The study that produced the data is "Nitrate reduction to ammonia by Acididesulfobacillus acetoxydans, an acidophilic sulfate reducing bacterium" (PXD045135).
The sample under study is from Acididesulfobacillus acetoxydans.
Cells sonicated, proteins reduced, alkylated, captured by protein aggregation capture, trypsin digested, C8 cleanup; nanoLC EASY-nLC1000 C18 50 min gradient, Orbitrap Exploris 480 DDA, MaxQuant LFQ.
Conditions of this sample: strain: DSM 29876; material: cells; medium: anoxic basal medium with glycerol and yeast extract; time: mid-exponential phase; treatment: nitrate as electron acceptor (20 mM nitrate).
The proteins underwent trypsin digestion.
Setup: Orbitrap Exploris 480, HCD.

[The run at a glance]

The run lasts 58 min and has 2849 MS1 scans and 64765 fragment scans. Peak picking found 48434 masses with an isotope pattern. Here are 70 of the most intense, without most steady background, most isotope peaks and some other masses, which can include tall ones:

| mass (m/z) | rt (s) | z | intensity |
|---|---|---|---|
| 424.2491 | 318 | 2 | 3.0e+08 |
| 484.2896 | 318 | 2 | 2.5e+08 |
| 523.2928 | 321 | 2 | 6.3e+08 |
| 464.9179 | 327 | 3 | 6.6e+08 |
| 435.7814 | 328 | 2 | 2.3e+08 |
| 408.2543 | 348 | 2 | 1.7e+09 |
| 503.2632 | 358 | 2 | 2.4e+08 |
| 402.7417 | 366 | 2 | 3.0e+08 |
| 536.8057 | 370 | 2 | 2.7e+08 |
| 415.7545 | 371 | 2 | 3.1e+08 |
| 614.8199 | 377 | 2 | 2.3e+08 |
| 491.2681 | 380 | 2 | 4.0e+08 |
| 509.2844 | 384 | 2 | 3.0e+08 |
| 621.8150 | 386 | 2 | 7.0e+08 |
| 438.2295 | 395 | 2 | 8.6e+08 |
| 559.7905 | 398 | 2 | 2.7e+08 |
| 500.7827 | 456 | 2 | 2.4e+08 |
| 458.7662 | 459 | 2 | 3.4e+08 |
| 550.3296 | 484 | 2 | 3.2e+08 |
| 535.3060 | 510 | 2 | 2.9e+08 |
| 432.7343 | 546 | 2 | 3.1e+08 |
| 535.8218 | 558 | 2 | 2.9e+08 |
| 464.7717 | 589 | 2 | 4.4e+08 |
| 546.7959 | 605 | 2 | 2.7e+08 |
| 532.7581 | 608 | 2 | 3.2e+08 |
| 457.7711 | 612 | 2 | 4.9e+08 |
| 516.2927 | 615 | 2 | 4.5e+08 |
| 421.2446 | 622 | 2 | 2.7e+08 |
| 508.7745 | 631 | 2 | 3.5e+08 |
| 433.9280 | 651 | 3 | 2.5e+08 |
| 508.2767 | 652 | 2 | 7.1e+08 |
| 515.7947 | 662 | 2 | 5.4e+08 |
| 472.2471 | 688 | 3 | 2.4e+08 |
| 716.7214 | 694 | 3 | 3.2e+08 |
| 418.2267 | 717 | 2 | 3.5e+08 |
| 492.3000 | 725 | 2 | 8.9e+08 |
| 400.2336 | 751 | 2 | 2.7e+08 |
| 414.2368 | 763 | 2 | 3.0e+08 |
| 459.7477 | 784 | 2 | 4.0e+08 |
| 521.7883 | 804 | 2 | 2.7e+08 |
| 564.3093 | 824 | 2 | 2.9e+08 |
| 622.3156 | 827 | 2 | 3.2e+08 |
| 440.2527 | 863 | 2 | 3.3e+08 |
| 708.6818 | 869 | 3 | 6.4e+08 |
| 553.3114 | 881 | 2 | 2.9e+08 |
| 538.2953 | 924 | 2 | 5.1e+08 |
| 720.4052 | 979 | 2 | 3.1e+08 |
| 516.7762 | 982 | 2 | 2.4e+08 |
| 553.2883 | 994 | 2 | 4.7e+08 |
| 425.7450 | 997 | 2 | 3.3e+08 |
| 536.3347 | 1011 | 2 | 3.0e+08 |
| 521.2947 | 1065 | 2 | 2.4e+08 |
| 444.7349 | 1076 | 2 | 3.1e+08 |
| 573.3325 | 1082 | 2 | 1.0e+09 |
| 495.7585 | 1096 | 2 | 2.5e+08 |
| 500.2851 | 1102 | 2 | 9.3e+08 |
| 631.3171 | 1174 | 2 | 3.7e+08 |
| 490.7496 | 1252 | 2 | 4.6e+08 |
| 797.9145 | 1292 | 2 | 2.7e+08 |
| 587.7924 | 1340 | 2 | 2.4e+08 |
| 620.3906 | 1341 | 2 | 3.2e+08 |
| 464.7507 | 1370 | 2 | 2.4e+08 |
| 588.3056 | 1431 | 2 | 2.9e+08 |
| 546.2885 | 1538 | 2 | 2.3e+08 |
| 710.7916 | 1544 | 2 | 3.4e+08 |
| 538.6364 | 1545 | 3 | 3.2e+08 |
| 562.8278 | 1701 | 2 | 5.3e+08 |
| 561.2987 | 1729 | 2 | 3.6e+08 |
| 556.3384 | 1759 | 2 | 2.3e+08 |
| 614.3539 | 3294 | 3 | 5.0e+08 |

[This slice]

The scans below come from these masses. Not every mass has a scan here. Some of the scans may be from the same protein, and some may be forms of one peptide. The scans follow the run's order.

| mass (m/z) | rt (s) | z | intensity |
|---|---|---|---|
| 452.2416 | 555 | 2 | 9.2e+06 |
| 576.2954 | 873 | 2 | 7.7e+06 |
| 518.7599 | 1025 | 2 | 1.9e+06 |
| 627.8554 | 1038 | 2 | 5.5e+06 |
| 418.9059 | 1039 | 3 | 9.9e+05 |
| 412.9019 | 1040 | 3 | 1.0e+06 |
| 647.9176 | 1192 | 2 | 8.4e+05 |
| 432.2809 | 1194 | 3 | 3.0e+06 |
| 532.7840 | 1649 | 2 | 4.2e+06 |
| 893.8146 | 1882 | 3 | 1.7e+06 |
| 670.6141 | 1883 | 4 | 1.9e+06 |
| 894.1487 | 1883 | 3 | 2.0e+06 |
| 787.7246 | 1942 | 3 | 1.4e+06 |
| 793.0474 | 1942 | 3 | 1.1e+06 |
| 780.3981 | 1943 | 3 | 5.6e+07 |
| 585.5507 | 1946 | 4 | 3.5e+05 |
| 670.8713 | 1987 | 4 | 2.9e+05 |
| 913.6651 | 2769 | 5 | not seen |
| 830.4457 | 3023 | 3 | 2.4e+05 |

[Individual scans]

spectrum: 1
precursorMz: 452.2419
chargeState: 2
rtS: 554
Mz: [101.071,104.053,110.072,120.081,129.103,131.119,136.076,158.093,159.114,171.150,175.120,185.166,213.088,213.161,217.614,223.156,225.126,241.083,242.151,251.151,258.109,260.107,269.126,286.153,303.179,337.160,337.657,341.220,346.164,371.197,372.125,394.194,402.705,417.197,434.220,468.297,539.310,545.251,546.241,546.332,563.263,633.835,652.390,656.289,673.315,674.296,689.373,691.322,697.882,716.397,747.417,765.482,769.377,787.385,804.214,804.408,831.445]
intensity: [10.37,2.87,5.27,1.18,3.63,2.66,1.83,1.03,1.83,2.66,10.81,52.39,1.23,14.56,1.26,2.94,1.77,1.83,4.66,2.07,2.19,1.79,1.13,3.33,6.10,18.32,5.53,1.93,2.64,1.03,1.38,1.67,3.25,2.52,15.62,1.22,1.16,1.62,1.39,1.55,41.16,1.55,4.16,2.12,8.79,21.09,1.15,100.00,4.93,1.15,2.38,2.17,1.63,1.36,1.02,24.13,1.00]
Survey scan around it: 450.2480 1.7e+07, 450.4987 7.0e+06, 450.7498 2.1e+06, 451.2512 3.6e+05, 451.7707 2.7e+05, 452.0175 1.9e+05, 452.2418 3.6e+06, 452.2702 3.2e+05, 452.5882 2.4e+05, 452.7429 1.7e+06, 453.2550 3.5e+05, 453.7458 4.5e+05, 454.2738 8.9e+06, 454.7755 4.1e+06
Call: VLQEMQR, confident, 99%
From: 23S rRNA (Guanosine-2'-O-)-methyltransferase RlmB (DEACI_0724, A0A8S0Y1X7)
What each peak is: 175.120 (y1) | 303.179 (y2) | 434.220 (y3) | 563.263 (y4) | 691.322 (y5) | 346.164 (y5²⁺) | 804.408 (y6) | 402.705 (y6²⁺) | 213.161 (b2) | 341.220 (b3) | 158.093 (y1-NH3) | 286.153 (y2-NH3) | 417.197 (y3-NH3) | 545.251 (y4-H2O) | 546.241 (y4-NH3) | 673.315 (y5-H2O) | 674.296 (y5-NH3) | 337.160 (y5-H2O²⁺) | 787.385 (y6-NH3) | 394.194 (y6-NH3²⁺) | 185.166 (a2) | 242.151 (int LQ) | 258.109 (int QE) | 260.107 (int MQ) | 371.197 (int LQE) | 101.071 (Imm-Q) | 104.053 (Imm-M)

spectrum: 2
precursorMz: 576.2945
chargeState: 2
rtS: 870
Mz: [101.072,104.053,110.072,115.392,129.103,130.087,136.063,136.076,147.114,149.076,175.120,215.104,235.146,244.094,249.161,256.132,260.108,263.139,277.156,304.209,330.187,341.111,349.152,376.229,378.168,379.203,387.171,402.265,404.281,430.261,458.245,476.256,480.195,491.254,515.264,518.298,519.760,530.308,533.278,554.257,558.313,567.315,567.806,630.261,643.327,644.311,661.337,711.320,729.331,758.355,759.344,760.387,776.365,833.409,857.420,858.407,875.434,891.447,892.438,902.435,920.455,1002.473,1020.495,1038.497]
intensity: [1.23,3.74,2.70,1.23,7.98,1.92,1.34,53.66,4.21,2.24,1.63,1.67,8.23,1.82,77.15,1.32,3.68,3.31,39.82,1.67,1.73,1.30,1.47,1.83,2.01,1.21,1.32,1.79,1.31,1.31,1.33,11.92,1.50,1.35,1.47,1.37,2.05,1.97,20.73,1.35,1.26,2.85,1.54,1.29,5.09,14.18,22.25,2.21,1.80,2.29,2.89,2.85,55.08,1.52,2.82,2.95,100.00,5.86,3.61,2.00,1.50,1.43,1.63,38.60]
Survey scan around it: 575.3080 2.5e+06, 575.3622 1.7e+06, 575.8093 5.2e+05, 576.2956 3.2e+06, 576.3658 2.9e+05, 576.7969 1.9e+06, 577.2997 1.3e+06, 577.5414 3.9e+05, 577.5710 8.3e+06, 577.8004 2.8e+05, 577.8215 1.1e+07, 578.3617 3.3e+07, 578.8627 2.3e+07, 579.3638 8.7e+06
Call: IYVDQGPTMK, confident, 99%
From: Large ribosomal subunit protein uL22 (rplV, A0A8S0XAN2)
What each peak is: 147.114 (y1) | 379.203 (y3) | 476.256 (y4) | 533.278 (y5) | 661.337 (y6) | 776.365 (y7) | 875.434 (y8) | 1038.497 (y9) | 277.156 (b2) | 376.229 (b3) | 491.254 (b4) | 129.103 (y1-H2O) | 130.087 (y1-NH3) | 458.245 (y4-H2O) | 515.264 (y5-H2O) | 643.327 (y6-H2O) | 644.311 (y6-NH3) | 758.355 (y7-H2O) | 759.344 (y7-NH3) | 858.407 (y8-NH3) | 1020.495 (y9-H2O) | 249.161 (a2) | 215.104 (int VD) | 235.146 (int YV-CO) | 244.094 (int DQ) | 256.132 (int GPT) | 263.139 (int YV) | 378.168 (int YVD) | 387.171 (int GPTM) | 101.072 (Imm-Q) | 104.053 (Imm-M) | 136.076 (Imm-Y)

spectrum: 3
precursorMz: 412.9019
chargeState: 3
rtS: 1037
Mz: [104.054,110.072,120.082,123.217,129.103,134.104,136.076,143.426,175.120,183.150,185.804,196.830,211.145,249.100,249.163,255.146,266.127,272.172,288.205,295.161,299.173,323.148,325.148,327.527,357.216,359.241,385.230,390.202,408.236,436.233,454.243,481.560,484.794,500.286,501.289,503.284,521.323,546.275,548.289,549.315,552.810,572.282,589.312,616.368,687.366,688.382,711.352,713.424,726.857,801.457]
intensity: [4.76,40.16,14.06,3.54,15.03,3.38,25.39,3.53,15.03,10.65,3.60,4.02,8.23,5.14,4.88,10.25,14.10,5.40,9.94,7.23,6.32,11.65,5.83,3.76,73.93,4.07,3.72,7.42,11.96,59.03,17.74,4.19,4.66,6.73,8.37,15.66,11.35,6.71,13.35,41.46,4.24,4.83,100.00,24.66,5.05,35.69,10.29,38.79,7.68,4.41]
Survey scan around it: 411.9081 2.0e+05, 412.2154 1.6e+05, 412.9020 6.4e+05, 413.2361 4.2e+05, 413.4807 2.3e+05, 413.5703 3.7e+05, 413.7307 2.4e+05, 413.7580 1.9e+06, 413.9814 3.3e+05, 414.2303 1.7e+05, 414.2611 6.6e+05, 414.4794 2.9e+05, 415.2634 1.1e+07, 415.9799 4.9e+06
Call: HQGLLVYT(-h2o)APR, fairly confident, 85%
From: 23S rRNA (Guanosine-2'-O-)-methyltransferase RlmB (DEACI_0724, A0A8S0Y1X7)
What each peak is: 175.120 (y1) | 272.172 (y2) | 589.312 (y5) | 295.161 (y5²⁺) | 688.382 (y6) | 266.127 (b2) | 323.148 (b3) | 436.233 (b4) | 549.315 (b5) | 255.146 (y2-NH3) | 408.236 (y4-H2O) | 572.282 (y5-NH3) | 249.100 (b2-NH3) | 521.323 (a5) | 299.173 (int QGL) | 110.072 (Imm-H) | 136.076 (Imm-Y)

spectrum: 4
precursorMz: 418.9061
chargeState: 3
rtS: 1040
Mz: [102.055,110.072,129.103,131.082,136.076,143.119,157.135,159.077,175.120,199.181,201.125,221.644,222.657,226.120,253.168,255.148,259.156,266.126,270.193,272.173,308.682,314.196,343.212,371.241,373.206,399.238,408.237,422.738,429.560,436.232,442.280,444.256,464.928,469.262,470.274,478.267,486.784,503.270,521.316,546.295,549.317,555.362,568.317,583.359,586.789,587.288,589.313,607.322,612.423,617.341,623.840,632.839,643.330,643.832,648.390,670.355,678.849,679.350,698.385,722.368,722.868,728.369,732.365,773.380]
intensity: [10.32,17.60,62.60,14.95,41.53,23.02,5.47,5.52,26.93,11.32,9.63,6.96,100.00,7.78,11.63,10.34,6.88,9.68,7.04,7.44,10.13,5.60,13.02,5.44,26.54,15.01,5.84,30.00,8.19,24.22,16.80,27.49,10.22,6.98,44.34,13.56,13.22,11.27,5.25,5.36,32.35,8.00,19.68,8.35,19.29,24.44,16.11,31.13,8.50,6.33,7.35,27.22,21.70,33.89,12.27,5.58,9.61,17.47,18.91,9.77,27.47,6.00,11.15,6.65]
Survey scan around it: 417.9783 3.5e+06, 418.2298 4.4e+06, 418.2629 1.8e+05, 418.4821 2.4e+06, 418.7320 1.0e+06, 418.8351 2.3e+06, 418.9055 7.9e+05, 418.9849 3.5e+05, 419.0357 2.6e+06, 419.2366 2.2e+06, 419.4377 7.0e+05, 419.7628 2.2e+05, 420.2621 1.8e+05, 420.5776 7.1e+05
Compared with scan 3, this peptide measures about 18.01 Da heavier. Recurring here: that scan's b2, b4, b5, y1 and y2. Moved by the same mass: that scan's y5 to 607.322.
Call: HQGLLVYTAPR, confident, 99%
From: 23S rRNA (Guanosine-2'-O-)-methyltransferase RlmB (DEACI_0724, A0A8S0Y1X7)
What each peak is: 175.120 (y1) | 272.173 (y2) | 343.212 (y3) | 444.256 (y4) | 607.322 (y5) | 266.126 (b2) | 436.232 (b4) | 549.317 (b5) | 648.390 (b6) | 255.148 (y2-NH3) | 589.313 (y5-H2O) | 486.784 (y9-NH3²⁺) | 408.237 (a4) | 110.072 (Imm-H) | 136.076 (Imm-Y)

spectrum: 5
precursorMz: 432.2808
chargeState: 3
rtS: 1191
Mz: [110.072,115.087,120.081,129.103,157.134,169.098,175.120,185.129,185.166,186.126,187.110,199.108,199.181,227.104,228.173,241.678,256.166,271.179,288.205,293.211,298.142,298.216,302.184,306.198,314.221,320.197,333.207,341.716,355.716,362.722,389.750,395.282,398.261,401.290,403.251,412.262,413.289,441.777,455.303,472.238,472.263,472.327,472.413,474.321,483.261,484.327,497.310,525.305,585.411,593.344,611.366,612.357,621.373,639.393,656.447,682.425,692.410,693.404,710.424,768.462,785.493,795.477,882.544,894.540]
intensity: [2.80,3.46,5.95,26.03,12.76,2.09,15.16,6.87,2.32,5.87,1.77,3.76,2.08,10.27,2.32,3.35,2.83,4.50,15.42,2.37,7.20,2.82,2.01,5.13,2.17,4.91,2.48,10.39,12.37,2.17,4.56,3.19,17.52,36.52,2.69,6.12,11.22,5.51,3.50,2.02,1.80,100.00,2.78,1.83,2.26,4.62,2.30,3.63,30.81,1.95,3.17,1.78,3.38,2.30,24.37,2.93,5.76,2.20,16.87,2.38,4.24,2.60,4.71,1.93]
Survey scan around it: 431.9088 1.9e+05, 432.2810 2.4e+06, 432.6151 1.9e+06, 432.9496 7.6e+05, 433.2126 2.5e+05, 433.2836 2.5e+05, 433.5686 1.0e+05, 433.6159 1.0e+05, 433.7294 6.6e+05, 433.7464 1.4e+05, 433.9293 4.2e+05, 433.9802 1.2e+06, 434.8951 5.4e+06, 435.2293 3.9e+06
Call: GKKVPEALAILR, confident, 99%
From: Large ribosomal subunit protein uL22 (rplV, A0A8S0XAN2)
What each peak is: 175.120 (y1) | 288.205 (y2) | 401.290 (y3) | 472.327 (y4) | 585.411 (y5) | 293.211 (y5²⁺) | 656.447 (y6) | 785.493 (y7) | 882.544 (y8) | 441.777 (y8²⁺) | 186.126 (b2) | 314.221 (b3) | 413.289 (b4) | 639.393 (b6) | 320.197 (b6²⁺) | 710.424 (b7) | 355.716 (b7²⁺) | 412.262 (b8²⁺) | 894.540 (b9) | 271.179 (y2-NH3) | 455.303 (y4-NH3) | 768.462 (y7-NH3) | 169.098 (b2-NH3) | 395.282 (b4-H2O) | 621.373 (b6-H2O) | 692.410 (b7-H2O) | 693.404 (b7-NH3) | 403.251 (b8-H2O²⁺) | 682.425 (a7) | 157.134 (int AL-CO) | 185.129 (int AL) | 199.108 (int PE-CO) | 227.104 (int PE) | 228.173 (int KV) | 256.166 (int ALA) | 298.142 (int PEA) | 298.216 (int LAI)

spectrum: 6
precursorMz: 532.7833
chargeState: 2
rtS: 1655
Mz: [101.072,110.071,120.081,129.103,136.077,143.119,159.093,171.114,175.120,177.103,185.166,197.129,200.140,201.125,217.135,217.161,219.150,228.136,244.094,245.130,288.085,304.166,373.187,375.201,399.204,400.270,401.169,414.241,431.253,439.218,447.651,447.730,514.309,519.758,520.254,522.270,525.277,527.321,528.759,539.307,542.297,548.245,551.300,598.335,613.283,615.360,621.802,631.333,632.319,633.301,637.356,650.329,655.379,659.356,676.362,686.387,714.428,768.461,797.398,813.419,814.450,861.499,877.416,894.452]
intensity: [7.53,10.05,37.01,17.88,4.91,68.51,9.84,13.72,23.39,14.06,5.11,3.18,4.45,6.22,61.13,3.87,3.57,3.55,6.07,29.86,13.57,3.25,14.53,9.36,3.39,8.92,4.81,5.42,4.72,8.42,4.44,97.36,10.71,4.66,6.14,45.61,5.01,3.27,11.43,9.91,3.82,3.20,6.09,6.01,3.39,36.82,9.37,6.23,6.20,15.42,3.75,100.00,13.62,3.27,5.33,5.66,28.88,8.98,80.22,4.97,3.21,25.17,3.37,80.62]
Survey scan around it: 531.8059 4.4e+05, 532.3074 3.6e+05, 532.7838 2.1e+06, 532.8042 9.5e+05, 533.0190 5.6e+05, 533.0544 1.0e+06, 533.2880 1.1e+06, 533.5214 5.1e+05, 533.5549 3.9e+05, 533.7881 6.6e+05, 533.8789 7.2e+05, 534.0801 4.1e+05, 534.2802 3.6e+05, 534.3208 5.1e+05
Call: GIPFQFAER, confident, 99%
From: 23S rRNA (Guanosine-2'-O-)-methyltransferase RlmB (DEACI_0724, A0A8S0Y1X7)
What each peak is: 175.120 (y1) | 304.166 (y2) | 375.201 (y3) | 522.270 (y4) | 650.329 (y5) | 797.398 (y6) | 399.204 (y6²⁺) | 894.452 (y7) | 447.730 (y7²⁺) | 171.114 (b2) | 632.319 (y5-H2O) | 633.301 (y5-NH3) | 439.218 (y7-NH3²⁺) | 143.119 (a2) | 217.135 (int PF-CO) | 245.130 (int PF) | 373.187 (int PFQ) | 101.072 (Imm-Q) | 120.081 (Imm-F)
Probable co-eluting peptide: LGDKIQLVGDDLFVTNPKR (4+, m/z 532.80): 400.270 (y3) | 514.309 (y4) | 527.321 (b5) | 615.360 (y5) | 655.379 (b6) | 714.428 (y6) | 768.461 (b7) | 861.499 (y7)

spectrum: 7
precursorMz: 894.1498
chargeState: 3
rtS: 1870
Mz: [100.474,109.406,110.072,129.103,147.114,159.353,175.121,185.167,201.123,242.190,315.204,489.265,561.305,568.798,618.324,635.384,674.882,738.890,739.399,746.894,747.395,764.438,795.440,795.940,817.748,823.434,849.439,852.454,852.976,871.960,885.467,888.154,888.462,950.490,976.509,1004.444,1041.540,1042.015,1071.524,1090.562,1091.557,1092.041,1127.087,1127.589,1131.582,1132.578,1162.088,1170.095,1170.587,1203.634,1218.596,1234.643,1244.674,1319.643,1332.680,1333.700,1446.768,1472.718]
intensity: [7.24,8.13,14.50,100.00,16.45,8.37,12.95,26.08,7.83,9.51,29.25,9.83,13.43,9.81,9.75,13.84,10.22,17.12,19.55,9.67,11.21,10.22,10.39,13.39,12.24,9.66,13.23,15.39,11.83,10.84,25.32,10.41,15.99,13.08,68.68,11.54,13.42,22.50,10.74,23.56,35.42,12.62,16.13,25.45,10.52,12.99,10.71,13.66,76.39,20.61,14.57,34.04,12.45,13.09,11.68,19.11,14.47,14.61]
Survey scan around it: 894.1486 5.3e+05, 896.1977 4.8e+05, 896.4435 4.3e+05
Call: VLKSAVANAEHN(deam)LELNPDELFVTR, tentative, 50% / VLKSAVAN(deam)AEHNLELNPDELFVTR, doubtful, 25%
From: Large ribosomal subunit protein uL22 (rplV, A0A8S0XAN2), if the peptide is right
What each peak is (first sequence): 175.121 (y1) | 635.384 (y5) | 764.438 (y6) | 976.509 (y8) | 1090.562 (y9) | 1203.634 (y10) | 1332.680 (y11) | 849.439 (y14²⁺) | 1042.015 (y18²⁺) | 1091.557 (y19²⁺) | 1127.087 (y20²⁺) | 1170.587 (y21²⁺) | 1234.643 (y22²⁺) | 618.324 (b12²⁺) | 674.882 (b13²⁺) | 739.399 (b14²⁺) | 795.940 (b15²⁺) | 747.395 (y6-NH3) | 1162.088 (y21-NH3²⁺) | 1218.596 (b12-NH3) | 950.490 (b18-NH3²⁺) | 1071.524 (b20-NH3²⁺) | 1244.674 (b23-H2O²⁺) | 185.167 (a2) | 888.154 (prec-H2O³⁺) | 888.462 (prec-NH3³⁺) | 201.123 (int VT) | 242.190 (int LK) | 110.072 (Imm-H) | 1127.589 (y20²⁺+i)

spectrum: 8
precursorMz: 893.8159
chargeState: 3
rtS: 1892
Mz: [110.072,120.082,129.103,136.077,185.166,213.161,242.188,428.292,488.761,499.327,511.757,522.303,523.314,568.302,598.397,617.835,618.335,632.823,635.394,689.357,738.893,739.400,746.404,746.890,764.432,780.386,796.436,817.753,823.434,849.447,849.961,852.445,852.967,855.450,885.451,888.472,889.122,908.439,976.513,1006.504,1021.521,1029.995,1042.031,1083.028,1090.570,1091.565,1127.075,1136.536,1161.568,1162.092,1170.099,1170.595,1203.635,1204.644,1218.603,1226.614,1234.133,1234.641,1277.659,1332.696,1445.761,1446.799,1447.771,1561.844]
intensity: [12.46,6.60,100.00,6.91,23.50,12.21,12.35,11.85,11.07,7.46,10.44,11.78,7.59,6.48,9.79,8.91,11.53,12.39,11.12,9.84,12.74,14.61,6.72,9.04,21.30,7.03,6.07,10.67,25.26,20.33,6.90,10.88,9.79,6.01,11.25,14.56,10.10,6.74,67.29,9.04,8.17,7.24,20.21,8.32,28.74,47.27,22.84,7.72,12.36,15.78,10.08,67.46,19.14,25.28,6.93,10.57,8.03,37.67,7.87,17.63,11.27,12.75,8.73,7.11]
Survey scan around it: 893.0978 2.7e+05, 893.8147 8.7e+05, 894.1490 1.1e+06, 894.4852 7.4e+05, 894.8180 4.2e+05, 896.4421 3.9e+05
Call: VLKSAVANAEHNLELNPDELFVTR, confident, 99%
From: Large ribosomal subunit protein uL22 (rplV, A0A8S0XAN2)
What each peak is: 522.303 (y4) | 635.394 (y5) | 764.432 (y6) | 976.513 (y8) | 488.761 (y8²⁺) | 1090.570 (y9) | 1203.635 (y10) | 1332.696 (y11) | 1445.761 (y12) | 1170.099 (y21²⁺) | 1234.133 (y22²⁺) | 213.161 (b2) | 428.292 (b4) | 499.327 (b5) | 598.397 (b6) | 1234.641 (b12) | 617.835 (b12²⁺) | 738.893 (b14²⁺) | 852.445 (b16²⁺) | 1161.568 (y21-NH3²⁺) | 185.166 (a2) | 110.072 (Imm-H) | 120.082 (Imm-F) | 618.335 (b12²⁺+i) | 739.400 (b14²⁺+i) | 1204.644 (y10+i)

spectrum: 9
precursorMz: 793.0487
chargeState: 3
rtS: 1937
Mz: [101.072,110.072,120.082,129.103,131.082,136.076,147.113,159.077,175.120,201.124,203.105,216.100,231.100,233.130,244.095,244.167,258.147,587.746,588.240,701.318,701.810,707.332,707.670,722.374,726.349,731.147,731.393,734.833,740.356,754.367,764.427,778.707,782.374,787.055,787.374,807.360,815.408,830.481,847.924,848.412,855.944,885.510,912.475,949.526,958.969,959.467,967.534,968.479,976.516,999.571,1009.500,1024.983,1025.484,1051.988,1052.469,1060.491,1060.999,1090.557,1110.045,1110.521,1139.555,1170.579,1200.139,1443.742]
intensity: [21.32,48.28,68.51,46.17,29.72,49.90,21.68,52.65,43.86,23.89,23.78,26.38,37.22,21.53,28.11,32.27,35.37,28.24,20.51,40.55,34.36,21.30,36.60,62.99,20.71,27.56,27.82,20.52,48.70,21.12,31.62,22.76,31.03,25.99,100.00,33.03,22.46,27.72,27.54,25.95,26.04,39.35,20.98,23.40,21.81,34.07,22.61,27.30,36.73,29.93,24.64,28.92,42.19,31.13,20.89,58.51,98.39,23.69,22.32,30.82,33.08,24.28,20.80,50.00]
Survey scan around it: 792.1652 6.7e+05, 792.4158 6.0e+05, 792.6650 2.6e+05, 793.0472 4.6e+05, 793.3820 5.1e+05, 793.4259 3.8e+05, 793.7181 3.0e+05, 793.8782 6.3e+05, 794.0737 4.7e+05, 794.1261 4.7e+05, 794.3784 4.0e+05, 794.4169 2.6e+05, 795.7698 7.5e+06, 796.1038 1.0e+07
Call: SAVANAEHNLELNPDELFVTR with a potassium ion in place of a proton (+37.956 Da) (unlocalised), tentative, 40%
From: Large ribosomal subunit protein uL22 (rplV, A0A8S0XAN2), if the peptide is right
What each peak is: 175.120 (y1) | 764.427 (y6) | 976.516 (y8) | 1090.557 (y9) | 1024.983 (y17²⁺) | 1060.491 (y18²⁺) | 707.332 (y18³⁺) | 1110.045 (y19²⁺) | 740.356 (y19³⁺) | 159.077 (b2) | 258.147 (b3) | 587.746 (b11²⁺) | 701.318 (b13²⁺) | 807.360 (b15²⁺) | 958.969 (y16-H2O²⁺) | 1051.988 (y18-NH3²⁺) | 131.082 (a2) | 787.055 (prec-H2O³⁺) | 787.374 (prec-NH3³⁺) | 110.072 (Imm-H) | 120.082 (Imm-F) | 707.670 (y18³⁺+i) | 959.467 (y16-H2O²⁺+i) | 1025.484 (y17²⁺+i) | 1060.999 (y18²⁺+i)

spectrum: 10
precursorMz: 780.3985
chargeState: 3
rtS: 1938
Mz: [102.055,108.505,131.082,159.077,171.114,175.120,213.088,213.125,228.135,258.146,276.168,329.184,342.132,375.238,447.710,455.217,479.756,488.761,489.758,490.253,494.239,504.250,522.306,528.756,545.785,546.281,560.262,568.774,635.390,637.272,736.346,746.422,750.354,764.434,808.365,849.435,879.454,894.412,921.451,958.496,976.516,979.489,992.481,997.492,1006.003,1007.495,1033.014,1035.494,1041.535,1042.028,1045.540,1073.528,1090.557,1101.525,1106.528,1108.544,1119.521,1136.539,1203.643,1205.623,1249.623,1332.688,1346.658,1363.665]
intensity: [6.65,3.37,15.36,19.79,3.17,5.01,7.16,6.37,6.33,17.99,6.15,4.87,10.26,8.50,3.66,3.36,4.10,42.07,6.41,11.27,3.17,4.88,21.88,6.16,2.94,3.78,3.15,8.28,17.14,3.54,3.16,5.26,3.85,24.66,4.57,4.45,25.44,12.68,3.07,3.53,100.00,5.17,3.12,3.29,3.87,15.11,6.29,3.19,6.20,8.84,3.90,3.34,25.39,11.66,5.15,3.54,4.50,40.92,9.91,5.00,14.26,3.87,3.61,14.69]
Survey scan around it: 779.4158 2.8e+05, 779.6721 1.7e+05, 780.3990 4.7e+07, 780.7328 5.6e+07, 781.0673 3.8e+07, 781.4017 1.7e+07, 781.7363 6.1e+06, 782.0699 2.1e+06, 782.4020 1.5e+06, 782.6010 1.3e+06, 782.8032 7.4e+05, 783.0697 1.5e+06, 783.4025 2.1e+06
Against scan 8, the neutral mass is about 340.25 Da lighter. Shared peaks include scan 8's y4, y5, y6, y8, y8²⁺, y9, y10 and y11. Shifted by that mass, divided by the ion's charge: scan 8's b5 to 159.077 (b2 here), b6 to 258.146 (b3 here), b12²⁺ to 447.710 (b9²⁺ here), b14²⁺ to 568.774 (b11²⁺ here).
Call: SAVANAEHNLELNPDELFVTR, confident, 99%
From: Large ribosomal subunit protein uL22 (rplV, A0A8S0XAN2)
What each peak is: 175.120 (y1) | 276.168 (y2) | 375.238 (y3) | 522.306 (y4) | 635.390 (y5) | 764.434 (y6) | 879.454 (y7) | 976.516 (y8) | 488.761 (y8²⁺) | 1090.557 (y9) | 545.785 (y9²⁺) | 1203.643 (y10) | 1332.688 (y11) | 1006.003 (y17²⁺) | 159.077 (b2) | 258.146 (b3) | 329.184 (b4) | 894.412 (b9) | 447.710 (b9²⁺) | 1007.495 (b10) | 504.250 (b10²⁺) | 1136.539 (b11) | 568.774 (b11²⁺) | 1249.623 (b12) | 1363.665 (b13) | 746.422 (y6-H2O) | 958.496 (y8-H2O) | 479.756 (y8-H2O²⁺) | 1073.528 (y9-NH3) | 997.492 (y17-NH3²⁺) | 1033.014 (y18-NH3²⁺) | 1119.521 (b11-NH3) | 560.262 (b11-NH3²⁺) | 131.082 (a2) | 1108.544 (a11) | 171.114 (int AV) | 213.088 (int PD) | 228.135 (int NL) | 342.132 (int PDE) | 455.217 (int PDEL) | 494.239 (int EHNL) | 102.055 (Imm-E)

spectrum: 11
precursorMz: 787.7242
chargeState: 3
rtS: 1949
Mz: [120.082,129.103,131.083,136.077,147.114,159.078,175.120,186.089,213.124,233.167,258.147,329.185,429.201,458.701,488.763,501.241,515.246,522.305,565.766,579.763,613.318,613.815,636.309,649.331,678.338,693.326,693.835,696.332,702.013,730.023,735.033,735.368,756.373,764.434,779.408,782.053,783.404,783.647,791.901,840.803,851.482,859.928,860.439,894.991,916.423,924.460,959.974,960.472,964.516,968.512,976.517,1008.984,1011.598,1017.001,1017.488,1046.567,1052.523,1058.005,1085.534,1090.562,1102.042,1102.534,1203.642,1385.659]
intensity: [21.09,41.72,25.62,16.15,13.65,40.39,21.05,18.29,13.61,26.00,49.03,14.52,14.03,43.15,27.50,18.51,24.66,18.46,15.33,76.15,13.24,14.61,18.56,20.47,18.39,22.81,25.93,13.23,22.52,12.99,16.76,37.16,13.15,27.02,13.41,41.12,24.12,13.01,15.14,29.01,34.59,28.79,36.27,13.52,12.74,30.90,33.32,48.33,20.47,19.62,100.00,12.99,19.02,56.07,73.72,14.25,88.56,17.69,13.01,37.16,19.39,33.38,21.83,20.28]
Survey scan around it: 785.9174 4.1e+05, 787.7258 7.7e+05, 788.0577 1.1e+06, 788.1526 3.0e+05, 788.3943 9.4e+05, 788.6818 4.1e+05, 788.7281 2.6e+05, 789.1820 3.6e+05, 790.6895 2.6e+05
Compared with scan 10, this peptide measures about 21.98 Da heavier. The peaks in common include scan 10's b4, y1, y4, y6, y8, y8²⁺, y9 and y10. Moved by the same mass, divided by the ion's charge: scan 10's b9²⁺ to 458.701, b10²⁺ to 515.246, b11²⁺ to 579.763, b13 to 1385.659, y17²⁺ to 1017.001.
Call: SAVANAEHNLELNPDELFVTR, carrying a sodium ion in place of a proton (+21.982 Da) at an undetermined site, fairly confident, 90%
From: Large ribosomal subunit protein uL22 (rplV, A0A8S0XAN2)
What each peak is: 175.120 (y1) | 522.305 (y4) | 764.434 (y6) | 976.517 (y8) | 488.763 (y8²⁺) | 1090.562 (y9) | 1203.642 (y10) | 924.460 (y15²⁺) | 959.974 (y16²⁺) | 1017.001 (y17²⁺) | 1052.523 (y18²⁺) | 702.013 (y18³⁺) | 1102.042 (y19²⁺) | 735.033 (y19³⁺) | 159.078 (b2) | 258.147 (b3) | 329.185 (b4) | 458.701 (b9²⁺) | 515.246 (b10²⁺) | 579.763 (b11²⁺) | 636.309 (b12²⁺) | 1385.659 (b13) | 693.326 (b13²⁺) | 1085.534 (b20-NH3²⁺) | 131.083 (a2) | 782.053 (prec-NH3³⁺) | 186.089 (int AN) | 120.082 (Imm-F) | 735.368 (y19³⁺+i) | 960.472 (y16²⁺+i) | 1102.534 (y19²⁺+i)

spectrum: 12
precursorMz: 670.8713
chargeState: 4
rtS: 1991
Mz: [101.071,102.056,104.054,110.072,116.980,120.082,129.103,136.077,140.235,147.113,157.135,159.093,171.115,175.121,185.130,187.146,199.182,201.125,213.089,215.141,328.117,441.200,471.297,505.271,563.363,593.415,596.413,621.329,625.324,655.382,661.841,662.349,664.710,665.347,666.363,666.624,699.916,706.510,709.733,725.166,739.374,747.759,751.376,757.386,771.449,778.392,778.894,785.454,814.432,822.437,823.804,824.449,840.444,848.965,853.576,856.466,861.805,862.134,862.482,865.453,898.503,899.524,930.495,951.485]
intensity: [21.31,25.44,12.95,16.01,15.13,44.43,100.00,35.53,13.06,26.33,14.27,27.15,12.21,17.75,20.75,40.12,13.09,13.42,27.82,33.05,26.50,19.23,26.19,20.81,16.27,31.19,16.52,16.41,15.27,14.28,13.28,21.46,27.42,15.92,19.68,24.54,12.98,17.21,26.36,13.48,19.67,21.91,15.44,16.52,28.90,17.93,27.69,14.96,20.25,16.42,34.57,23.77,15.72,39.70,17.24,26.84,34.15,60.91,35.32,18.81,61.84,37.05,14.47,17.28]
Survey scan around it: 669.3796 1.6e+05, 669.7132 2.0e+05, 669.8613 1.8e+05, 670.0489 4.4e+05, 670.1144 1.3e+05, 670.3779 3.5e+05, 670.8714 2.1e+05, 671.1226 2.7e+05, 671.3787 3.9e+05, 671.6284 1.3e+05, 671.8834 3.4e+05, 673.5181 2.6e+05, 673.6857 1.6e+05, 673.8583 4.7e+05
Call: PDDIIYGRNPVWEILKDGKPLNK, confident, 99%
From: 23S rRNA (Guanosine-2'-O-)-methyltransferase RlmB (DEACI_0724, A0A8S0Y1X7)
What each peak is: 147.113 (y1) | 471.297 (y4) | 771.449 (y7) | 899.524 (y8) | 563.363 (y10²⁺) | 655.382 (y17³⁺) | 709.733 (y18³⁺) | 861.805 (y22³⁺) | 213.089 (b2) | 328.117 (b3) | 441.200 (b4) | 930.495 (b8) | 778.392 (b13²⁺) | 129.103 (y1-H2O) | 666.363 (prec-H2O⁴⁺) | 666.624 (prec-NH3⁴⁺) | 505.271 (int DIIY) | 102.056 (Imm-E) | 136.077 (Imm-Y) | 159.093 (Imm-W) | 778.894 (b13²⁺+i) | 862.134 (y22³⁺+i)
Probable co-eluting peptide: RIPLLIFKPIPGQEEENATFLEK (4+, m/z 671.38): 593.415 (b5) | 822.437 (y7) | 853.576 (b7) | 951.485 (y8)

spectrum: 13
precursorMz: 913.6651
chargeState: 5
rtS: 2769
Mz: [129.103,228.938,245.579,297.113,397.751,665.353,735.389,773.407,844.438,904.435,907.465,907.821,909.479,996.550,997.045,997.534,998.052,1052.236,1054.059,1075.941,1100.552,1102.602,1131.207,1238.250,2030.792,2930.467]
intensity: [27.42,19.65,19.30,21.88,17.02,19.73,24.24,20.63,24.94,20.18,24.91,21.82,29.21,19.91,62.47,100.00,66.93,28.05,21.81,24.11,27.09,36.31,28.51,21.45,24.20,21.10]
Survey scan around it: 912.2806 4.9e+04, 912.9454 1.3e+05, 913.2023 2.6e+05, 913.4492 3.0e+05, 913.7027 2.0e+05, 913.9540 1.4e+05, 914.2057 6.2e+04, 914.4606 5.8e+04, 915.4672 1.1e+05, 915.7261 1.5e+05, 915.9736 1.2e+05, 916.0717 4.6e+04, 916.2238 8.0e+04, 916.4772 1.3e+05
Call: none found

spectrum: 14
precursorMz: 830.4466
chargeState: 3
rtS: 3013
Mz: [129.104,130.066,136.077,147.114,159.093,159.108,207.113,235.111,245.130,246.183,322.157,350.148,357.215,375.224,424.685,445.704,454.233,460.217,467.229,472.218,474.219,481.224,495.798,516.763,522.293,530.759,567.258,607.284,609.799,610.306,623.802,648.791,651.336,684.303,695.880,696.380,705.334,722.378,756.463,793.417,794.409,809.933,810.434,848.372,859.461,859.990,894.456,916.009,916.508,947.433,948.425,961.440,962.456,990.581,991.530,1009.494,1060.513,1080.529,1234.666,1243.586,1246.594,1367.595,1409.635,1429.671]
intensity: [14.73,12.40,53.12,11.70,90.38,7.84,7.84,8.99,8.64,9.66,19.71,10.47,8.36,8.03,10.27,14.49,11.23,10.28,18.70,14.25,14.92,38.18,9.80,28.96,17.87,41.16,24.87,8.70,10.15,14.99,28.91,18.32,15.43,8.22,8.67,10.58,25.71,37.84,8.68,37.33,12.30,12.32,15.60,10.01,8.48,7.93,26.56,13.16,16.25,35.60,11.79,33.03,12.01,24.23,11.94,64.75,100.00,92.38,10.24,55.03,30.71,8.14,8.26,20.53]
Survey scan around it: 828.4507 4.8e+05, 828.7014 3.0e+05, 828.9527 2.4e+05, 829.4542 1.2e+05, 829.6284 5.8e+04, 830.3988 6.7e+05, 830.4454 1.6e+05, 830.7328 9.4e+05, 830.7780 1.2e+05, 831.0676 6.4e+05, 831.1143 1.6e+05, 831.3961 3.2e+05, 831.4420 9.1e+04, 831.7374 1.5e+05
Call: GEDPFILVLDGVEDPHNLGALLR, fairly confident, 90%
From: 23S rRNA (Guanosine-2'-O-)-methyltransferase RlmB (DEACI_0724, A0A8S0Y1X7)
What each peak is: 756.463 (y7) | 990.581 (y9) | 495.798 (y9²⁺) | 1234.666 (y11) | 695.880 (y13²⁺) | 809.933 (y15²⁺) | 859.461 (y16²⁺) | 916.009 (y17²⁺) | 1009.494 (b19²⁺) | 696.380 (y13²⁺+i) | 810.434 (y15²⁺+i) | 916.508 (y17²⁺+i)
Probable co-eluting peptide: IPENPHDSAVWYADTAAEFEVK (3+, m/z 830.40): 147.114 (y1) | 246.183 (y2) | 375.224 (y3) | 454.233 (b4) | 522.293 (y4) | 651.336 (y5) | 722.378 (y6) | 894.456 (y8) | 961.440 (b9) | 1060.513 (b10) | 1080.529 (y10) | 1243.586 (y11) | 1246.594 (b11) | 1429.671 (y12)

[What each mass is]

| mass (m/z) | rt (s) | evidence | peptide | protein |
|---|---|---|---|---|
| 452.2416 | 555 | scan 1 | VLQEMQR | 23S rRNA (Guanosine-2'-O-)-methyltransferase RlmB (A0A8S0Y1X7) |
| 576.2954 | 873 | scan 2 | IYVDQGPTMK | rplV |
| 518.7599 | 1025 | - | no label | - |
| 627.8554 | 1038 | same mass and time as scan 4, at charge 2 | HQGLLVYTAPR | 23S rRNA (Guanosine-2'-O-)-methyltransferase RlmB (A0A8S0Y1X7) |
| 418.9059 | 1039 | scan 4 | HQGLLVYTAPR | 23S rRNA (Guanosine-2'-O-)-methyltransferase RlmB (A0A8S0Y1X7) |
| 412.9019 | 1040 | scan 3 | HQGLLVYT(-h2o)APR | 23S rRNA (Guanosine-2'-O-)-methyltransferase RlmB (A0A8S0Y1X7) |
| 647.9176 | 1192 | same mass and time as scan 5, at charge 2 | GKKVPEALAILR | rplV |
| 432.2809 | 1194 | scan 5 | GKKVPEALAILR | rplV |
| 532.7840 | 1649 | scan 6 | GIPFQFAER | 23S rRNA (Guanosine-2'-O-)-methyltransferase RlmB (A0A8S0Y1X7) |
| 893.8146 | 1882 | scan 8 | VLKSAVANAEHNLELNPDELFVTR | rplV |
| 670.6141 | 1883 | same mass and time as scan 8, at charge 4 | VLKSAVANAEHNLELNPDELFVTR | rplV |
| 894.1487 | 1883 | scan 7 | VLKSAVANAEHN(deam)LELNPDELFVTR (uncertain) | rplV, if the peptide is right |
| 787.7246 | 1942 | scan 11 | SAVANAEHNLELNPDELFVTR plus a sodium ion in place of a proton (+21.982 Da), site not determined | rplV |
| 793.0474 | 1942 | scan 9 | SAVANAEHNLELNPDELFVTR and a potassium ion in place of a proton (+37.956 Da), position not fixed by the fragments (only a guess) | rplV, if the peptide is right |
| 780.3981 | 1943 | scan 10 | SAVANAEHNLELNPDELFVTR | rplV |
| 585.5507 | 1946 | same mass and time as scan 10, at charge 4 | SAVANAEHNLELNPDELFVTR | rplV |
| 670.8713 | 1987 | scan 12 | PDDIIYGRNPVWEILKDGKPLNK | 23S rRNA (Guanosine-2'-O-)-methyltransferase RlmB (A0A8S0Y1X7) |
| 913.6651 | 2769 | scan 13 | no label | - |
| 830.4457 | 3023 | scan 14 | GEDPFILVLDGVEDPHNLGALLR | 23S rRNA (Guanosine-2'-O-)-methyltransferase RlmB (A0A8S0Y1X7) |

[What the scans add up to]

- Scans 1, 3, 4, 6, 12 and 14: 5 peptides of 23S rRNA (Guanosine-2'-O-)-methyltransferase RlmB (DEACI_0724, A0A8S0Y1X7). These scans cover residues 2-24, 47-55, 67-77, 93-115 and 161-167 of its 246 residues.
- Scans 2, 5, 8, 10 and 11: 4 peptides of Large ribosomal subunit protein uL22 (rplV, A0A8S0XAN2). These scans cover residues 26-37 and 50-83 of its 113 residues. Scans 7 and 9 may belong here too.